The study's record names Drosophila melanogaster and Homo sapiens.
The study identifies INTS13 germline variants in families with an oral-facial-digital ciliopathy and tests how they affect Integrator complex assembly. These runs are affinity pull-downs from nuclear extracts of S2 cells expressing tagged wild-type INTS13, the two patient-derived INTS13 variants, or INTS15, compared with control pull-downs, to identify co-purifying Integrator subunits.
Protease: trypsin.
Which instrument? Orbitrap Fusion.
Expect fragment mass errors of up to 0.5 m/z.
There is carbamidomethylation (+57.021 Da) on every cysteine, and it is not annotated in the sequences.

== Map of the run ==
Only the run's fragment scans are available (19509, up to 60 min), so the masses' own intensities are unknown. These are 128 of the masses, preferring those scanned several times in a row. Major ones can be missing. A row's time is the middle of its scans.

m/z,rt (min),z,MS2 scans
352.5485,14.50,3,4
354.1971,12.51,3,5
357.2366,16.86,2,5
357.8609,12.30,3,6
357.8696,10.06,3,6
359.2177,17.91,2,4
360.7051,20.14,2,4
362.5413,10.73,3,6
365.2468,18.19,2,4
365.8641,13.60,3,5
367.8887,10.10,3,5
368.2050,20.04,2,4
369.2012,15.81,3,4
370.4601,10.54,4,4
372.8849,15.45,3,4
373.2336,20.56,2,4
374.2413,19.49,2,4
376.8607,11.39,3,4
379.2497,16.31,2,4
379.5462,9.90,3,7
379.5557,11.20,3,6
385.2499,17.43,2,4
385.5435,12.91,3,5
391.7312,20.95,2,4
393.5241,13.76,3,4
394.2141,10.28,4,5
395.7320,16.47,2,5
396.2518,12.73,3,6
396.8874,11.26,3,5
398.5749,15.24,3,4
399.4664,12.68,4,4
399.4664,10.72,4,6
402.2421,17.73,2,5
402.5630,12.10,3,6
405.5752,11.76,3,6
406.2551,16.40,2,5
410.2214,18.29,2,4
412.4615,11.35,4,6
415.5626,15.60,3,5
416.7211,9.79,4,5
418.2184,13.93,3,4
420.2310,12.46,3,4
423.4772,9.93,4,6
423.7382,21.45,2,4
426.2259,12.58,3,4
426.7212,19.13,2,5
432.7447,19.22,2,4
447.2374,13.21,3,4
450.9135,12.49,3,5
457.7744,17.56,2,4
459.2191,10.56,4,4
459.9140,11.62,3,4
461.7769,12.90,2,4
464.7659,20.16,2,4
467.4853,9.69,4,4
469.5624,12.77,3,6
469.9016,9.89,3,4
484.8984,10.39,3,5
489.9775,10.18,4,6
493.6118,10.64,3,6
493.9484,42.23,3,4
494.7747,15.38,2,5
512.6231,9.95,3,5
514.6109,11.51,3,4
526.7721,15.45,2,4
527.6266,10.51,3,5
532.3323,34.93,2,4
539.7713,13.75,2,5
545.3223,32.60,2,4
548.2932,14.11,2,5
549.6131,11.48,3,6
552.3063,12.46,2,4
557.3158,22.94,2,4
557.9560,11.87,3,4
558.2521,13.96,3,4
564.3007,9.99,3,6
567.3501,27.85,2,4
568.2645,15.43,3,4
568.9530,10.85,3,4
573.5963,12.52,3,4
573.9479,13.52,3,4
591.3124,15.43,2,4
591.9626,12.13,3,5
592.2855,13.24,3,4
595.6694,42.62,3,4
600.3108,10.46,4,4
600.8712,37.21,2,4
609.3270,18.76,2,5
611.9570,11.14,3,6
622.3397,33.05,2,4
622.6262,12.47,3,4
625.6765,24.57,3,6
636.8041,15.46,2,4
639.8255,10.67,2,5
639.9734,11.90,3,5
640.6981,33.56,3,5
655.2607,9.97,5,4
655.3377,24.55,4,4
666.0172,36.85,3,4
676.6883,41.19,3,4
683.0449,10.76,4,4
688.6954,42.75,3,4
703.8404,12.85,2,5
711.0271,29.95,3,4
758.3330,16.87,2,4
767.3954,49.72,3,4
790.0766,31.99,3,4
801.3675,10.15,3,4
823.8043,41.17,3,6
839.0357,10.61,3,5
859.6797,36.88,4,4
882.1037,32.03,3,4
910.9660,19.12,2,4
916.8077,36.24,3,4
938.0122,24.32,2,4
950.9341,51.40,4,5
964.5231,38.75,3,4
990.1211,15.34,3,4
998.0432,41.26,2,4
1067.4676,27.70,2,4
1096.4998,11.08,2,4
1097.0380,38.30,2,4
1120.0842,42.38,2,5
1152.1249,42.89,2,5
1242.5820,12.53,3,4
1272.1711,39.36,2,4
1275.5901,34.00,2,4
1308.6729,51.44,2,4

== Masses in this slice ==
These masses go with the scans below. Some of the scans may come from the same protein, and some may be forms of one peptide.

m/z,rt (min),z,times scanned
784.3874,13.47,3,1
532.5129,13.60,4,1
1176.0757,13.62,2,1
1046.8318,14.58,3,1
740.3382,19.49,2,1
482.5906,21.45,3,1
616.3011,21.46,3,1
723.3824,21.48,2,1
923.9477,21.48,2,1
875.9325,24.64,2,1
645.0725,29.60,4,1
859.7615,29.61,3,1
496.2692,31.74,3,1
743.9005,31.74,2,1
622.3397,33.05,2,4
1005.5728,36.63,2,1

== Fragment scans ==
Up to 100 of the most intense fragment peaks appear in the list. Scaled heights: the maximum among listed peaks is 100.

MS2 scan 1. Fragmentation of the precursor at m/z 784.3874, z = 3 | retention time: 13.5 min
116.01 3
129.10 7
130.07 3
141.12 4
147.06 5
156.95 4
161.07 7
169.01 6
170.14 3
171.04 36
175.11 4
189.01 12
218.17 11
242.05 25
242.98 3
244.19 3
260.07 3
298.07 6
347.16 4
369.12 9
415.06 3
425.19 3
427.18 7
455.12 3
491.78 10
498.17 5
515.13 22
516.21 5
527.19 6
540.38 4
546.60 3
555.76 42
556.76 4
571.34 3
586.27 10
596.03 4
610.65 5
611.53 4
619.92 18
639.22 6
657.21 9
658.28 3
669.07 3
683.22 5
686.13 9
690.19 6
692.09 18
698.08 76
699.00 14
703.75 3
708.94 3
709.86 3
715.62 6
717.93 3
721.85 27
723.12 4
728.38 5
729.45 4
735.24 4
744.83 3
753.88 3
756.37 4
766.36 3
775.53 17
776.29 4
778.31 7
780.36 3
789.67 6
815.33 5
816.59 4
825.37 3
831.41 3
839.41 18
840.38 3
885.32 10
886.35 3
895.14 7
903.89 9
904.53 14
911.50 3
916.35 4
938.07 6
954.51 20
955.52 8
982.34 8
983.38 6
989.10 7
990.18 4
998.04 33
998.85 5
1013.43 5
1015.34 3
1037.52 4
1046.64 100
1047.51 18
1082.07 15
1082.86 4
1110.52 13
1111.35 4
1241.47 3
Best hit: TSAPSTEQGRPEPPTSAAAPAEAK
Conf.: near certain
Protein: Eukaryotic translation initiation factor 4E1 (eIF4E1, P48598, Drosophila melanogaster)
Marked peaks: y1-18 = 129.10, y1 = 147.06, a2 = 161.07, b2-18 = 171.04, b2 = 189.01, y2 = 218.17, b3-18 = 242.05, b3 = 260.07, y3 = 347.16, y5 = 515.13, y5 iso1 = 516.21, b6-18 = 527.19, y12^2 = 555.76, y6 = 586.27, y7 = 657.21, y7 iso1 = 658.28, y21^3 = 698.08, y22^3 = 721.85, y8 = 728.38, y16^2 = 775.53, y9 = 815.33, y17^2 = 839.41, y18^2 = 903.89, y10 = 916.35, y19^2 = 954.51, y20^2 = 998.04, y11 = 1013.43, b10 = 1015.34, y21^2 = 1046.64, y22^2 = 1082.07, y12 = 1110.52, y12 iso1 = 1111.35, b12 = 1241.47

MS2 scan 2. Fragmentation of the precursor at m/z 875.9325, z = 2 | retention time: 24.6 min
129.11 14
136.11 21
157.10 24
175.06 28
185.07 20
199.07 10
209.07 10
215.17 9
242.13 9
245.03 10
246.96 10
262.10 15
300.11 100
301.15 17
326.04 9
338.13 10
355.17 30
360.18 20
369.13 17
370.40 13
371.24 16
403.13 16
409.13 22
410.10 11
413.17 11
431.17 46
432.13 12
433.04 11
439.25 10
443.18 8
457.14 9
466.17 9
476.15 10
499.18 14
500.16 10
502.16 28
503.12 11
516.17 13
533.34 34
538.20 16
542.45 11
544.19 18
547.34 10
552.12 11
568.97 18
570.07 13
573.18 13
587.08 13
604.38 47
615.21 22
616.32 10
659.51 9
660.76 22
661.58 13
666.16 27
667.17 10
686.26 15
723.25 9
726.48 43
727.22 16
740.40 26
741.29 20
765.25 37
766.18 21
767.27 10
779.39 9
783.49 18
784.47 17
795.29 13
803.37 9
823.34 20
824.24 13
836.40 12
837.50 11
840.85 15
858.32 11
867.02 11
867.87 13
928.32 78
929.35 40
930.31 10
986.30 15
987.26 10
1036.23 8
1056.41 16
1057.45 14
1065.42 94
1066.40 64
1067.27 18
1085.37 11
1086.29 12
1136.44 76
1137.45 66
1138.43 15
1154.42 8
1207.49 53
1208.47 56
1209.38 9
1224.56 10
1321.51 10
Best hit: ALDMLAAHYVQEAYR
Conf.: near certain
Protein: Ctr9, isoform A (Ctr9, Q7K0X3, Drosophila melanogaster)
Marked peaks: imm(Y) = 136.11, a2 or y1-18 = 157.10, y1 = 175.06, b2 = 185.07, b3 = 300.11, y2 = 338.13, a4 = 403.13, y3 = 409.13, b4-18 = 413.17, b4 = 431.17, b4 iso1 = 432.13, a5 = 516.17, y8^2 = 533.34, y4 = 538.20, b5 = 544.19, y10^2 = 604.38, b6 = 615.21, b6 iso1 = 616.32, y11^2 = 660.76, y5 = 666.16, y5 iso1 = 667.17, b7 = 686.26, y12^2 = 726.48, y6 = 765.25, y6 iso1 = 766.18, b8 = 823.34, b8 iso1 = 824.24, prec-18^2 = 867.02, y7 = 928.32, y7 iso1 = 929.35, b9 = 986.30, b9 iso1 = 987.26, y8 = 1065.42, y8 iso1 = 1066.40, b10 = 1085.37, y9 = 1136.44, y9 iso1 = 1137.45, y10 = 1207.49

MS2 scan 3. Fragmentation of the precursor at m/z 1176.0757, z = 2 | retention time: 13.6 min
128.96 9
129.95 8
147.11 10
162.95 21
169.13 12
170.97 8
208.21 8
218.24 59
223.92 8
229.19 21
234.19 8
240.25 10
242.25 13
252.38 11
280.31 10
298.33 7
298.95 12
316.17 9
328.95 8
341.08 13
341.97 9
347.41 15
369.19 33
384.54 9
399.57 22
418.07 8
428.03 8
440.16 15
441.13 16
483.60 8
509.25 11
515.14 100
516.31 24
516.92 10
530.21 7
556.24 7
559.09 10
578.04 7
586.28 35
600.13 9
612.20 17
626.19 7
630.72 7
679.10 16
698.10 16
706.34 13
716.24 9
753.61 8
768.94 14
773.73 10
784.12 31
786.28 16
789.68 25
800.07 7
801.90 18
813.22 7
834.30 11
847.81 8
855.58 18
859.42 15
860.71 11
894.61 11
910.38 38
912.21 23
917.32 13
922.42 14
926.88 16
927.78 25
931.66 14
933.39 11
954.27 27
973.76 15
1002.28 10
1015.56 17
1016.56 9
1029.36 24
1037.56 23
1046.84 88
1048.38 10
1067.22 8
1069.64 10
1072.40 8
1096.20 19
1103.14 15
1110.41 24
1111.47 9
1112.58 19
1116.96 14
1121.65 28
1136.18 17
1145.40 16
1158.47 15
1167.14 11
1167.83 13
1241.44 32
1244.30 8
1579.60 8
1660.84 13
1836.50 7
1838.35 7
Same neutral mass as scan 1, at another charge and at about the same time. Recurring here: scan 1's b12, y1, y2, y5, y6, y12, y12^2 and y21^2.
Best hit: TSAPSTEQGRPEPPTSAAAPAEAK
Conf.: near certain
Protein: Eukaryotic translation initiation factor 4E1 (eIF4E1, P48598, Drosophila melanogaster)
Marked peaks: y1-18 = 128.96, y1 = 147.11, b2-18 = 170.97, y2 = 218.24, y4 = 418.07, y5 = 515.14, y5 iso1 = 516.31, y12^2 = 556.24, y6 = 586.28, b15^2 = 768.94, b8-18 = 784.12, b17^2 = 847.81, b9 = 859.42, b10 = 1015.56, b10 iso1 = 1016.56, y21^2 = 1046.84, b23^2 = 1103.14, y12 = 1110.41, y12 iso1 = 1111.47, b11 = 1112.58, prec-18^2 = 1167.14, b12 = 1241.44, y17-17 = 1660.84

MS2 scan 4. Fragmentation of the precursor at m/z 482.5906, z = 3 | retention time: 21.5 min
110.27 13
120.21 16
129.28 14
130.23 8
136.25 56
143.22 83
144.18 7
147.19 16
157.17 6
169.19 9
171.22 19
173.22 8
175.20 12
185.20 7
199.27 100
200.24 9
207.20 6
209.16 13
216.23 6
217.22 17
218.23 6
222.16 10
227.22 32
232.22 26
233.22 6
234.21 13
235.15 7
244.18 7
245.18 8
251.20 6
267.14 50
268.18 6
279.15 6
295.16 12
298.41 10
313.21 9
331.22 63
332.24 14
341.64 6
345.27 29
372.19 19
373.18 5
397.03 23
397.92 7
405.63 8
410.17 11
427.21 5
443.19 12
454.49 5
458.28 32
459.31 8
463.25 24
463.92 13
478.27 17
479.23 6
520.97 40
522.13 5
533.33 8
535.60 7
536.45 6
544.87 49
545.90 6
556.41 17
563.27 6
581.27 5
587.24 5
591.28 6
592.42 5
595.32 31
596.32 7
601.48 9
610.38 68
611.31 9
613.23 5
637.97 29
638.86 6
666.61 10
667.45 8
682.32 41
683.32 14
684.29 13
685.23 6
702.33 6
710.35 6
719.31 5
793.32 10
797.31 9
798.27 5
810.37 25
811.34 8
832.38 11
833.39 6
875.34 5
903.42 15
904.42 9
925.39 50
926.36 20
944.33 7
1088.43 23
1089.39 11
Best hit: IIMYDQSHLLGR
Conf.: near certain
Protein: Ctr9, isoform A (Ctr9, Q7K0X3, Drosophila melanogaster)
Marked peaks: imm(Y) = 136.25, y3^2 = 173.22, y1 = 175.20, a2 = 199.27, b2-18 = 209.16, b2 = 227.22, y2 = 232.22, y5^2 = 298.41, y6^2 = 341.64, y3 = 345.27, y7^2 = 405.63, y4 = 458.28, y4 iso1 = 459.31, y8^2 = 463.25, y9^2 = 544.87, y5 = 595.32, y5 iso1 = 596.32, y10^2 = 610.38, y6 = 682.32, y6 iso1 = 683.32, y7 = 810.37, y7 iso1 = 811.34, y8 = 925.39, y8 iso1 = 926.36, y9 = 1088.43, y9 iso1 = 1089.39

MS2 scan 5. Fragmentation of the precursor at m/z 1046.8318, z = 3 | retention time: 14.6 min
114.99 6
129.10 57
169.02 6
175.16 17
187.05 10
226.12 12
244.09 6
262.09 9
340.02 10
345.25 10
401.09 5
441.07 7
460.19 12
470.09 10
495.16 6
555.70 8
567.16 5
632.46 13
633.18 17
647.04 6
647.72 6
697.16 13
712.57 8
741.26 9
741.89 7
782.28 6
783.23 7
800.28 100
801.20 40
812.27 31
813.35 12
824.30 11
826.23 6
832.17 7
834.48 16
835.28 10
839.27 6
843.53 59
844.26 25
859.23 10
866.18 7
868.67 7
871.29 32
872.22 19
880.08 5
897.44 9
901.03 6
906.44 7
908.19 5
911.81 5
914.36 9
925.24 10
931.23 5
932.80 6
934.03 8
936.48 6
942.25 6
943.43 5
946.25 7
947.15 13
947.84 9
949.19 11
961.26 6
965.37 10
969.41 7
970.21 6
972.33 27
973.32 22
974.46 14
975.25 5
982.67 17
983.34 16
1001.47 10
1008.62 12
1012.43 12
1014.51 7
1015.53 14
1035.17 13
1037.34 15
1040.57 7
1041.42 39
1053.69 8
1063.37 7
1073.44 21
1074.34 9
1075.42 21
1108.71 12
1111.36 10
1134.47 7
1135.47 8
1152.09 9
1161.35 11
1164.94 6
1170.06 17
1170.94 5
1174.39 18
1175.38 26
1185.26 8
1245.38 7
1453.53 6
Best hit: DVKPKEDPQETGEPAGNTATTTAPAGDDAVR
Conf.: near certain
Protein: Eukaryotic translation initiation factor 4E1 (eIF4E1, P48598, Drosophila melanogaster)
Marked peaks: a2 = 187.05, y3 = 345.25, y4 = 460.19, b6 = 697.16, y8-18 = 782.28, y8-17 = 783.23, y8 = 800.28, y8 iso1 = 801.20, b7 = 812.27, b7 iso1 = 813.35, y18-18^2 = 834.48, y18^2 = 843.53, y9 = 871.29, y9 iso1 = 872.22, y20^2 = 936.48, b18^2 = 947.84, y10 = 972.33, y30^3 = 1008.62, b9 = 1037.34, y11 = 1073.44, y11 iso1 = 1074.34, b21-17^2 or b21-18^2 = 1075.42, b22^2 = 1134.47, b23^2 = 1170.06, y12 = 1174.39, y13 = 1245.38, b13 = 1453.53

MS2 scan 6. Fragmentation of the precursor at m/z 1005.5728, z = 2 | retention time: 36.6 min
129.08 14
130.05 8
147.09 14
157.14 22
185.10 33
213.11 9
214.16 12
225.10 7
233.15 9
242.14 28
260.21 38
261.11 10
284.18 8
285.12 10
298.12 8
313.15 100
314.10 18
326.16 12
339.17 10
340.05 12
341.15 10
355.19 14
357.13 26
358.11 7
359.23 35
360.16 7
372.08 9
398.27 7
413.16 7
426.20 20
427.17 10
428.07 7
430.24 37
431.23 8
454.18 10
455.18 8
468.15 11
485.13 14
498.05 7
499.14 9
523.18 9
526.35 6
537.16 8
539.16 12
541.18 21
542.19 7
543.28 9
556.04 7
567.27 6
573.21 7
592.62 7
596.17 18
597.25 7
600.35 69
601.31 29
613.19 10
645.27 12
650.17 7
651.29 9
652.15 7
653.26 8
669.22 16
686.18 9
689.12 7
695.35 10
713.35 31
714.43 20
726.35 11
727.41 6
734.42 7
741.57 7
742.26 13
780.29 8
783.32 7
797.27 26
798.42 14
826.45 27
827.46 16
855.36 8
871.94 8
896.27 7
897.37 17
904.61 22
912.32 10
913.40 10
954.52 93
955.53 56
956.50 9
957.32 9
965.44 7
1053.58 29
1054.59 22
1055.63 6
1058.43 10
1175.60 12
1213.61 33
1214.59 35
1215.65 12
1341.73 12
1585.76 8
Best hit: ALQLDQQCVGALIGLAVLK
Conf.: near certain
Protein: Ctr9, isoform A (Ctr9, Q7K0X3, Drosophila melanogaster)
Marked peaks: y1-18 = 129.08, y1 = 147.09, a2 = 157.14, b2 = 185.10, y2-18 = 242.14, y2 = 260.21, a3 = 285.12, b3 = 313.15, y3 = 359.23, y3 iso1 = 360.16, a4 = 398.27, y4-17 = 413.16, b4 = 426.20, y4 = 430.24, y4 iso1 = 431.23, b5-18 = 523.18, y5-17 = 526.35, b5 = 541.18, b5 iso1 = 542.19, y5 = 543.28, y6 = 600.35, y6 iso1 = 601.31, b6-18 = 651.29, b6 = 669.22, y7-18 = 695.35, y7 = 713.35, b7-17 = 780.29, b7 = 797.27, b7 iso1 = 798.42, y8 = 826.45, y8 iso1 = 827.46, y17-18^2 = 904.61, y17^2 = 913.40, y10 = 954.52, y10 iso1 = 955.53, b8 = 957.32, y11 = 1053.58, y11 iso1 = 1054.59, y12 = 1213.61, y13 = 1341.73

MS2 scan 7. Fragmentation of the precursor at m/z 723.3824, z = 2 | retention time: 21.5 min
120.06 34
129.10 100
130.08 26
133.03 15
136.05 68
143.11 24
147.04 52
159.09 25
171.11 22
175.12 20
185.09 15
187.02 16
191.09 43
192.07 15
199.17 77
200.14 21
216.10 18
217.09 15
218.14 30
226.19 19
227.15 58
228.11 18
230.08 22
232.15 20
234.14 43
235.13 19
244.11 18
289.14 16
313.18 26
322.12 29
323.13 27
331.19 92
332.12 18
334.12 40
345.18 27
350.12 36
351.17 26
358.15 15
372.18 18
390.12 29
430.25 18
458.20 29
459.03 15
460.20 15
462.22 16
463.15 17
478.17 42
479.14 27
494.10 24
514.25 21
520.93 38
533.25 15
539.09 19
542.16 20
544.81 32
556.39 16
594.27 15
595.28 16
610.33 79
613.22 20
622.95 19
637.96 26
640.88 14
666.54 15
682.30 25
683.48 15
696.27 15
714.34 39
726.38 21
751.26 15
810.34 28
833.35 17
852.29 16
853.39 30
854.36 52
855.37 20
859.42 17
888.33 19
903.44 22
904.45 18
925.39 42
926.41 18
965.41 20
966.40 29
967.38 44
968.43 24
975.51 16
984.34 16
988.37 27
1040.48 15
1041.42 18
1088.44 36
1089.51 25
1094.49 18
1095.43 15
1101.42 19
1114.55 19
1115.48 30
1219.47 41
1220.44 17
Same neutral mass as scan 4, in a different charge state and at about the same time. Shared peaks include scan 4's y5, y6, y7, y8, y8^2, y9, y9^2 and y10^2.
Best hit: IIMYDQSHLLGR
Conf.: near certain
Protein: Ctr9, isoform A (Ctr9, Q7K0X3, Drosophila melanogaster)
Marked peaks: imm(Y) = 136.05, y1 = 175.12, a2 = 199.17, b2 = 227.15, y2 = 232.15, y3 = 345.18, b3 = 358.15, y4 = 458.20, y8^2 = 463.15, y9^2 = 544.81, y5 = 595.28, y10^2 = 610.33, y6 = 682.30, prec-18^2 = 714.34, y7 = 810.34, b7-18 = 833.35, y8 = 925.39, y8 iso1 = 926.41, b8 = 988.37, y9 = 1088.44, y9 iso1 = 1089.51, b9 = 1101.42, y10 = 1219.47, y10 iso1 = 1220.44

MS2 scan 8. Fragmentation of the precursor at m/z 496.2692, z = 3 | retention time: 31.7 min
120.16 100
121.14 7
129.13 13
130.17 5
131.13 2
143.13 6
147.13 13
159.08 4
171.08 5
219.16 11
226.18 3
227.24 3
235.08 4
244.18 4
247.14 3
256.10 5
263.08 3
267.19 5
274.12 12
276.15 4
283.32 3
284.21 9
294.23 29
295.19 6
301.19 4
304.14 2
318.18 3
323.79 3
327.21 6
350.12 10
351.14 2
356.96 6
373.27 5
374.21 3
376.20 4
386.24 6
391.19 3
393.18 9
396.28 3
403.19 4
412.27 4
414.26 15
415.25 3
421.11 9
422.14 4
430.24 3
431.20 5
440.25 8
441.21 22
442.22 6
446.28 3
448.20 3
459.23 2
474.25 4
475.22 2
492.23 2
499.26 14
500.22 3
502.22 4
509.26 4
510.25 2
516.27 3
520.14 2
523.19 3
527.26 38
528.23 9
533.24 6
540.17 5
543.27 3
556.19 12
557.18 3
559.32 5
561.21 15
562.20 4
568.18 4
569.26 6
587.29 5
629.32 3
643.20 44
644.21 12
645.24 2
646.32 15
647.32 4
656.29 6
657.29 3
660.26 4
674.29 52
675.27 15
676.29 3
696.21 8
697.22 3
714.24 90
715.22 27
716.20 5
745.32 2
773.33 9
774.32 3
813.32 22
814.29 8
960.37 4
Best hit: DKGLIFVASDFFK
Conf.: near certain
Protein: Ctr9, isoform A (Ctr9, Q7K0X3, Drosophila melanogaster)
Marked peaks: imm(F) = 120.16, y1 = 147.13, y2 = 294.23, y3 = 441.21, y3 iso1 = 442.22, a5 = 499.26, b5-18 = 509.26, b5 = 527.26, b5 iso1 = 528.23, y4 = 556.19, y4 iso1 = 557.18, y5 = 643.20, y5 iso1 = 644.21, b6 = 674.29, b6 iso1 = 675.27, y6 = 714.24, y6 iso1 = 715.22, b7 = 773.33, b7 iso1 = 774.32, y7 = 813.32, y7 iso1 = 814.29, y8 = 960.37

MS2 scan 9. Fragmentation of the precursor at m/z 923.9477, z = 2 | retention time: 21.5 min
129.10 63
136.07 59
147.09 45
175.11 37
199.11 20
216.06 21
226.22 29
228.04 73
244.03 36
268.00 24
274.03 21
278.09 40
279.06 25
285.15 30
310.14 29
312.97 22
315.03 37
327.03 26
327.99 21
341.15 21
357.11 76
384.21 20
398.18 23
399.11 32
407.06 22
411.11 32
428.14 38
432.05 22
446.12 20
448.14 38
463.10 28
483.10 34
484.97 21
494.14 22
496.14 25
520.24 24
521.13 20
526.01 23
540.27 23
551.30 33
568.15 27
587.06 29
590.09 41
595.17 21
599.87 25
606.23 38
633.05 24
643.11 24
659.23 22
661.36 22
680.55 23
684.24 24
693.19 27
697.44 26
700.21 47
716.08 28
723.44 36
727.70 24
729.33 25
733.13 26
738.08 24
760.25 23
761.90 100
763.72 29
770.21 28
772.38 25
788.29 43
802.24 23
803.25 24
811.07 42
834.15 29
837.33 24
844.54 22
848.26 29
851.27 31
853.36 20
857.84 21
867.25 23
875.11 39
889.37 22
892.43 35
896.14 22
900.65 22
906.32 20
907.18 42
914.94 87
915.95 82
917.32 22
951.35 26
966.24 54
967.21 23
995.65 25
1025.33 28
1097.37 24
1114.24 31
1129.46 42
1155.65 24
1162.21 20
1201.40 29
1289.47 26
Best hit: LNEAMSSYDVADKLYK
Conf.: near certain
Protein: Ctr9, isoform A (Ctr9, Q7K0X3, Drosophila melanogaster)
Marked peaks: y1-18 = 129.10, imm(Y) = 136.07, y1 = 147.09, b2 = 228.04, y2 = 310.14, b3 = 357.11, b4-17 = 411.11, b4 = 428.14, y4 = 551.30, b7 = 733.13, b8 = 896.14, prec-18^2 = 914.94, y8 = 951.35, y9 = 1114.24, y10 = 1201.40

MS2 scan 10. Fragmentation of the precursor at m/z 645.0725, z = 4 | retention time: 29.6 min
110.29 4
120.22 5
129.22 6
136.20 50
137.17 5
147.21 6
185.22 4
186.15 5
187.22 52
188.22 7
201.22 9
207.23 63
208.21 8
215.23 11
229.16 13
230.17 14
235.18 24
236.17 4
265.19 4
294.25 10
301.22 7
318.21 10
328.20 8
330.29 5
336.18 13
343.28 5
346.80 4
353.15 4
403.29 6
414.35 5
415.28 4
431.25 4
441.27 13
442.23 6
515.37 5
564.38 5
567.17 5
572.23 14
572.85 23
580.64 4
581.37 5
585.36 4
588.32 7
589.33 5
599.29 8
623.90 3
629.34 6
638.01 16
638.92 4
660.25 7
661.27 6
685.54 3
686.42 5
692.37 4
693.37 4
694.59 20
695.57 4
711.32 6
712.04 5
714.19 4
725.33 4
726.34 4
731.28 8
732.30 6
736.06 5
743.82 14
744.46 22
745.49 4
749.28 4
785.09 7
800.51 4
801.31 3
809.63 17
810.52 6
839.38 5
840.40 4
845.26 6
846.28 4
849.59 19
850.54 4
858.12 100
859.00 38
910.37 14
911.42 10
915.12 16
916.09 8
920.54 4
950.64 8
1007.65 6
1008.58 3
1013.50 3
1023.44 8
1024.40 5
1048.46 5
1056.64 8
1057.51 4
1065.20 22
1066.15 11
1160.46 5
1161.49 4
Best hit: AYTIDNANPMVLNHLANHFFFK
Conf.: near certain
Protein: Ctr9, isoform A (Ctr9, Q7K0X3, Drosophila melanogaster)
Marked peaks: imm(F) = 120.22, imm(Y) = 136.20, y1 = 147.21, a2 = 207.23, b2 = 235.18, y2 = 294.25, b3-18 = 318.21, b3 = 336.18, b4-18 = 431.25, y3 = 441.27, b5 = 564.38, y4 = 588.32, y10^2 = 638.01, y11^2 = 694.59, y5 = 725.33, b7-18 = 731.28, y12^2 = 743.82, b7 = 749.28, y13^2 = 809.63, y6 = 839.38, y14^2 = 858.12, y7 = 910.37, y7 iso1 = 911.42, y15^2 = 915.12, y16^2 = 950.64, y17^2 = 1007.65, y8 = 1023.44, y8 iso1 = 1024.40, y18^2 = 1065.20

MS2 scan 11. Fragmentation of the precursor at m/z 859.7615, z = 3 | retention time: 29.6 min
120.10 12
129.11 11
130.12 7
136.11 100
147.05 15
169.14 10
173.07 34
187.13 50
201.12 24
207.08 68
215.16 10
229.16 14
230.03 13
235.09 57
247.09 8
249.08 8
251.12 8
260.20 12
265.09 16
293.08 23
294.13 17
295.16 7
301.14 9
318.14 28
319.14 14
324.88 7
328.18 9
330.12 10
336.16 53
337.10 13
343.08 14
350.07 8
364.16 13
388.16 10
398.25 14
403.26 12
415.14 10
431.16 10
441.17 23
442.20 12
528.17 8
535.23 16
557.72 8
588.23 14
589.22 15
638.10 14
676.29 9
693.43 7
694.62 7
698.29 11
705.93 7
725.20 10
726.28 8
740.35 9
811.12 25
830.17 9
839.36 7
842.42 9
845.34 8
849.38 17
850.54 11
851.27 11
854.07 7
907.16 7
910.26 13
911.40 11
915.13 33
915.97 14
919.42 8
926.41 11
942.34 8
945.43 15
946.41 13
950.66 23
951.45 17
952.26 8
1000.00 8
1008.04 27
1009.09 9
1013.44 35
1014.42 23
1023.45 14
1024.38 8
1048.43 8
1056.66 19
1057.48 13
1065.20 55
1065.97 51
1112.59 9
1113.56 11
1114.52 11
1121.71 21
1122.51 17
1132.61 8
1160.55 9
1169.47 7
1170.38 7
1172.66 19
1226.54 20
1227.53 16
Same neutral mass as scan 10, at another charge and at about the same time. The peaks in common include that scan's y5, y6, y7, y8, y11^2, y15^2, y16^2 and y18^2.
Best hit: AYTIDNANPMVLNHLANHFFFK
Conf.: near certain
Protein: Ctr9, isoform A (Ctr9, Q7K0X3, Drosophila melanogaster)
Marked peaks: imm(F) = 120.10, y1-18 = 129.11, imm(Y) = 136.11, y1 = 147.05, a2 = 207.08, b2 = 235.09, b3-18 = 318.14, b3 = 336.16, b4-18 = 431.16, y3 = 441.17, y4 = 588.23, y11^2 = 694.62, y5 = 725.20, y6 = 839.36, b8-18 = 845.34, prec-18^3 = 854.07, y7 = 910.26, y15^2 = 915.13, b9-18 = 942.34, y16^2 = 950.66, y8 = 1023.45, y8 iso1 = 1024.38, y18^2 = 1065.20, y19^2 = 1121.71, y9 = 1160.55

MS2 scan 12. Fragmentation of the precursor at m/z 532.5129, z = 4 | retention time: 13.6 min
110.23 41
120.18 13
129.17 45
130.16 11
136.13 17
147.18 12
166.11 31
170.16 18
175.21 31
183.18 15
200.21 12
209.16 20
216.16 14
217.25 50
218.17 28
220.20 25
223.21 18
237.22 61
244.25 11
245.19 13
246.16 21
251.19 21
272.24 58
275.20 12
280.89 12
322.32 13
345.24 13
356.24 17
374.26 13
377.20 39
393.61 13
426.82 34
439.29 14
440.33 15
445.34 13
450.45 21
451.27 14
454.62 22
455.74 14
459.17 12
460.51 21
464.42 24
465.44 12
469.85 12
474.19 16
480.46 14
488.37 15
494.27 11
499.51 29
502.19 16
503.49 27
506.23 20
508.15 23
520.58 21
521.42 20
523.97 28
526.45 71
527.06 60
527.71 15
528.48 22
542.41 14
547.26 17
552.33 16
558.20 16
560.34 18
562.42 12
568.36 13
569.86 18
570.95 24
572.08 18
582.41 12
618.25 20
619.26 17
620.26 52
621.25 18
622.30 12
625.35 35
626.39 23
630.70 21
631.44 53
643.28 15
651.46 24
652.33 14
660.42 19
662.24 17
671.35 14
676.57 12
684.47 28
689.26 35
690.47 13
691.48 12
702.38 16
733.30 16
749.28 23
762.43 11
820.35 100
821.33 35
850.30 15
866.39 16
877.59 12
Best hit: VHHLALHAFHNTENEAMR
Conf.: near certain
Protein: Ctr9, isoform A (Ctr9, Q7K0X3, Drosophila melanogaster)
Marked peaks: imm(H) = 110.23, imm(F) = 120.18, y1 = 175.21, a2 = 209.16, b2 = 237.22, b3-18 = 356.24, b3 = 374.26, y3 = 377.20, b11^3 = 426.82, y4 = 506.23, b5 = 558.20, b10^2 = 582.41, y5 = 620.26, y5 iso1 = 621.25, y11^2 = 660.42, b6 = 671.35, y6 = 749.28, y7 = 850.30, y15^2 = 877.59

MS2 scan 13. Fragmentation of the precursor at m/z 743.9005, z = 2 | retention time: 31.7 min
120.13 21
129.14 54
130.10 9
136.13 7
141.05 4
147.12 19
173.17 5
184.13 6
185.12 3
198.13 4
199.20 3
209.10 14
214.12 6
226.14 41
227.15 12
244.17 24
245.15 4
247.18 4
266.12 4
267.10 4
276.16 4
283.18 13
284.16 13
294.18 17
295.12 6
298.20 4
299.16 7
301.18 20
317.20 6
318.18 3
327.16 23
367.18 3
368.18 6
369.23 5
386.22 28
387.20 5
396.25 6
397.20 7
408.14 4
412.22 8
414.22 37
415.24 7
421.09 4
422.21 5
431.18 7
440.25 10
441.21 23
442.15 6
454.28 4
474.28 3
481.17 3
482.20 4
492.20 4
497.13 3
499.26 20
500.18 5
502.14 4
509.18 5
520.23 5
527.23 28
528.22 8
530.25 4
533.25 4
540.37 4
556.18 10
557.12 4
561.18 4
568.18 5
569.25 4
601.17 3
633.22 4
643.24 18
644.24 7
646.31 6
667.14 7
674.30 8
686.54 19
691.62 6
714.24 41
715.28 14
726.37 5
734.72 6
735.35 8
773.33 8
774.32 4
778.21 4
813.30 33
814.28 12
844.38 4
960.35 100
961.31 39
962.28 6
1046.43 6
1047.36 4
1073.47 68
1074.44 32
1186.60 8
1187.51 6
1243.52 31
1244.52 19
The same neutral mass as scan 8, in a different charge state and at about the same time. Shared peaks include scan 8's y1, y2, y3, y4, y5, y6, y7 and y8.
Best hit: DKGLIFVASDFFK
Conf.: near certain
Protein: Ctr9, isoform A (Ctr9, Q7K0X3, Drosophila melanogaster)
Marked peaks: imm(F) = 120.13, y1-18 = 129.14, y1 = 147.12, b2-18 = 226.14, b2 = 244.17, y2-18 = 276.16, b3-18 = 283.18, b3-17 = 284.16, y2 = 294.18, b3 = 301.18, a4 = 386.22, b4-18 = 396.25, b4-17 = 397.20, b4 = 414.22, b4 iso1 = 415.24, y3 = 441.21, y3 iso1 = 442.15, a5 = 499.26, b5-18 = 509.18, b5 = 527.23, b5 iso1 = 528.22, y4 = 556.18, y4 iso1 = 557.12, y5 = 643.24, y5 iso1 = 644.24, b6 = 674.30, y12^2 = 686.54, y6 = 714.24, y6 iso1 = 715.28, b7 = 773.33, b7 iso1 = 774.32, y7 = 813.30, y7 iso1 = 814.28, b8 = 844.38, y8 = 960.35, y8 iso1 = 961.31, b10 = 1046.43, b10 iso1 = 1047.36, y9 = 1073.47, y9 iso1 = 1074.44, y10 = 1186.60, y10 iso1 = 1187.51, y11 = 1243.52, y11 iso1 = 1244.52

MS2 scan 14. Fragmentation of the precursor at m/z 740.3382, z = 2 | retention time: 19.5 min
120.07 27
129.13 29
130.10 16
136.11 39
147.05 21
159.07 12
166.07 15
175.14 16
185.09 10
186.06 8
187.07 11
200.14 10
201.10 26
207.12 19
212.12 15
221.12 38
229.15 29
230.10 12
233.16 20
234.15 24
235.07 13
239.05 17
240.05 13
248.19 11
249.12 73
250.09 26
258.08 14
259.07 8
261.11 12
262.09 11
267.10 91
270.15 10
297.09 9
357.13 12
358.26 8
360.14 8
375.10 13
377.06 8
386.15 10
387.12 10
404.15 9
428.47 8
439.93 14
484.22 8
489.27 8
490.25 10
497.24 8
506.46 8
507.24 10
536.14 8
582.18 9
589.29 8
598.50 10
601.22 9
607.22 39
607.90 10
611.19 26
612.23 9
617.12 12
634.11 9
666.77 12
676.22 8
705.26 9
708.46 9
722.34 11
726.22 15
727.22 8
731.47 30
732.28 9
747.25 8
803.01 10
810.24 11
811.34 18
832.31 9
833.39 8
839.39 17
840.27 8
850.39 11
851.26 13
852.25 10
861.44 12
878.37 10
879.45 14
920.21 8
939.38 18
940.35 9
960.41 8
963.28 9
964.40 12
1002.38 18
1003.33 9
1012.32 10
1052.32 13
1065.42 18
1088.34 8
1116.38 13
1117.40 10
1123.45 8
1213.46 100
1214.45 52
Best hit: EHPNYIDCYLR
Conf.: near certain
Protein: Ctr9, isoform A (Ctr9, Q7K0X3, Drosophila melanogaster)
Marked peaks: imm(Y) = 136.11, y1 = 175.14, a2 = 239.05, b2-18 = 249.12, b2 = 267.10, y2-18 = 270.15, y9^2 = 607.22, y4 = 611.19, y4 iso1 = 612.23, y10^2 = 676.22, y5 = 726.22, y5 iso1 = 727.22, prec-18^2 = 731.47, y6 = 839.39, y6 iso1 = 840.27, b7-18 = 851.26, y7 = 1002.38, y7 iso1 = 1003.33, b8-17 = 1012.32, y8 = 1116.38, y8 iso1 = 1117.40, y9 = 1213.46, y9 iso1 = 1214.45

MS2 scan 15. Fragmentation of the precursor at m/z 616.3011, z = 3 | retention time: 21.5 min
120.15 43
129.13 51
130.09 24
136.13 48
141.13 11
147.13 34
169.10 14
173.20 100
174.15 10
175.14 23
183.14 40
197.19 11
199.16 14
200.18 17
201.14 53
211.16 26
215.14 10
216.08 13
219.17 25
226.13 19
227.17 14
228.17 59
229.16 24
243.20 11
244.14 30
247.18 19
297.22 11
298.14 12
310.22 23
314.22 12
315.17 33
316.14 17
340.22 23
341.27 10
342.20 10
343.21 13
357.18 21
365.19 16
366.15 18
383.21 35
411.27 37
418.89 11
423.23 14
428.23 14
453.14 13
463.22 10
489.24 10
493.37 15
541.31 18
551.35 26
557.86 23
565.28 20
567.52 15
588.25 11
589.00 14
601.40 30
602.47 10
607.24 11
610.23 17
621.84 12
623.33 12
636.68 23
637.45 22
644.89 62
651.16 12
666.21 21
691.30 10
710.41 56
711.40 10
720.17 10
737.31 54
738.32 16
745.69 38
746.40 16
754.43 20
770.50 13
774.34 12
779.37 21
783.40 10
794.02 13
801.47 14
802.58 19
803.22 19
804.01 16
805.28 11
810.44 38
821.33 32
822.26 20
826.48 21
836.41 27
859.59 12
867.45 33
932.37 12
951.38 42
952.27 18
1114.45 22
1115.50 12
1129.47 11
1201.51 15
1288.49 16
The same neutral mass as scan 9, at another charge and at about the same time. Shared peaks include that scan's b3, b4, y1, y2, y4, y8, y9 and y10.
Best hit: LNEAMSSYDVADKLYK
Conf.: near certain
Protein: Ctr9, isoform A (Ctr9, Q7K0X3, Drosophila melanogaster)
Marked peaks: y1-18 = 129.13, imm(Y) = 136.13, y1 = 147.13, a2 = 200.18, b2 = 228.17, y2 = 310.22, b3 = 357.18, y7^2 = 418.89, y3 = 423.23, b4 = 428.23, y4 = 551.35, y9^2 = 557.86, y10^2 = 601.40, y11^2 = 644.89, y5 = 666.21, y12^2 = 710.41, y6 = 737.31, y6 iso1 = 738.32, y13^2 = 745.69, y14^2 = 810.44, y7 = 836.41, y15^2 = 867.45, y8 = 951.38, y8 iso1 = 952.27, y9 = 1114.45, y9 iso1 = 1115.50, y10 = 1201.51, y11 = 1288.49

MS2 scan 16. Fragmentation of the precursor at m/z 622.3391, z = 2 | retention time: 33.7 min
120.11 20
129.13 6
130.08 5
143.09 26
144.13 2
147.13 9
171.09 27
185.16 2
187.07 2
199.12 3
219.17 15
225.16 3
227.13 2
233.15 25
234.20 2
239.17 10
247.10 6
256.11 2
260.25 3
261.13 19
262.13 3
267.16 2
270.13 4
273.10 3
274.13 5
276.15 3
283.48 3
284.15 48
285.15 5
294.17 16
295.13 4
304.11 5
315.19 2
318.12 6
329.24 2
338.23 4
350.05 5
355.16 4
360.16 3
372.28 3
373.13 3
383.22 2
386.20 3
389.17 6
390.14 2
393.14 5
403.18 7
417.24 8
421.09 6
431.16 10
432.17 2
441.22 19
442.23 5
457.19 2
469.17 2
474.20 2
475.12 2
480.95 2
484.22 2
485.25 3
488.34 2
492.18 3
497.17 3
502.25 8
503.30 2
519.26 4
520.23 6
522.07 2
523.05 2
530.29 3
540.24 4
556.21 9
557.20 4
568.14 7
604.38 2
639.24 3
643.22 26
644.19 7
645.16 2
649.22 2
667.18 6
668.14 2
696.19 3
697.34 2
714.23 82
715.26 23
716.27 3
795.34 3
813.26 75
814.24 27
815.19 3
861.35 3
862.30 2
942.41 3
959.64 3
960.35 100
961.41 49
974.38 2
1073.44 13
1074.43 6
Against scan 8, this peptide measures about 243.12 Da lighter. The peaks in common include that scan's y1, y2, y3, y4, y5, y6, y7 and y8. Moved by the same mass: that scan's b5 to 284.15 (b3 here), b6 to 431.16 (b4 here), b7 to 530.29 (b5 here).
Best hit: GLIFVASDFFK
Conf.: near certain
Protein: Ctr9, isoform A (Ctr9, Q7K0X3, Drosophila melanogaster)
Marked peaks: imm(F) = 120.11, a2 = 143.09, y1 = 147.13, b2 = 171.09, a3 = 256.11, y2-18 = 276.15, b3 = 284.15, y2 = 294.17, a4 = 403.18, b4 = 431.16, b4 iso1 = 432.17, y3 = 441.22, y3 iso1 = 442.23, a5 = 502.25, b5 = 530.29, y4 = 556.21, y4 iso1 = 557.20, y5 = 643.22, y5 iso1 = 644.19, y6-18 = 696.19, y6 = 714.23, y6 iso1 = 715.26, y7-18 = 795.34, y7 = 813.26, y7 iso1 = 814.24, y8-18 = 942.41, y8 = 960.35, y8 iso1 = 961.41, y9 = 1073.44, y9 iso1 = 1074.43

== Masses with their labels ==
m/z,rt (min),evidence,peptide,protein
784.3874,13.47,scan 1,TSAPSTEQGRPEPPTSAAAPAEAK,eIF4E1
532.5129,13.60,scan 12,VHHLALHAFHNTENEAMR,Ctr9
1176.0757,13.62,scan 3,TSAPSTEQGRPEPPTSAAAPAEAK,eIF4E1
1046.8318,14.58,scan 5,DVKPKEDPQETGEPAGNTATTTAPAGDDAVR,eIF4E1
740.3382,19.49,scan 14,EHPNYIDCYLR,Ctr9
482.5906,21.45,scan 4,IIMYDQSHLLGR,Ctr9
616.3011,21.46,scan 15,LNEAMSSYDVADKLYK,Ctr9
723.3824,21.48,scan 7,IIMYDQSHLLGR,Ctr9
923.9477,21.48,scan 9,LNEAMSSYDVADKLYK,Ctr9
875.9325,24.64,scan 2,ALDMLAAHYVQEAYR,Ctr9
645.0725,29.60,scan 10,AYTIDNANPMVLNHLANHFFFK,Ctr9
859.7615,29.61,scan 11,AYTIDNANPMVLNHLANHFFFK,Ctr9
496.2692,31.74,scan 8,DKGLIFVASDFFK,Ctr9
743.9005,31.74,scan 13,DKGLIFVASDFFK,Ctr9
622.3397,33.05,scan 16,GLIFVASDFFK,Ctr9
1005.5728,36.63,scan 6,ALQLDQQCVGALIGLAVLK,Ctr9

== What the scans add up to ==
- Scans 1, 3 and 5: 2 peptides of Eukaryotic translation initiation factor 4E1 (eIF4E1, P48598, Drosophila melanogaster). These scans cover residues 20-74 of its 259 residues.
- Scans 2, 4, 6, 7, 8, 9, 10, 11, 12, 13, 14, 15 and 16: 9 peptides of Ctr9, isoform A (Ctr9, Q7K0X3, Drosophila melanogaster). These scans cover residues 85-99, 123-134, 224-242, 261-282, 288-305, 506-521, 526-536 and 543-555 of its 1150 residues.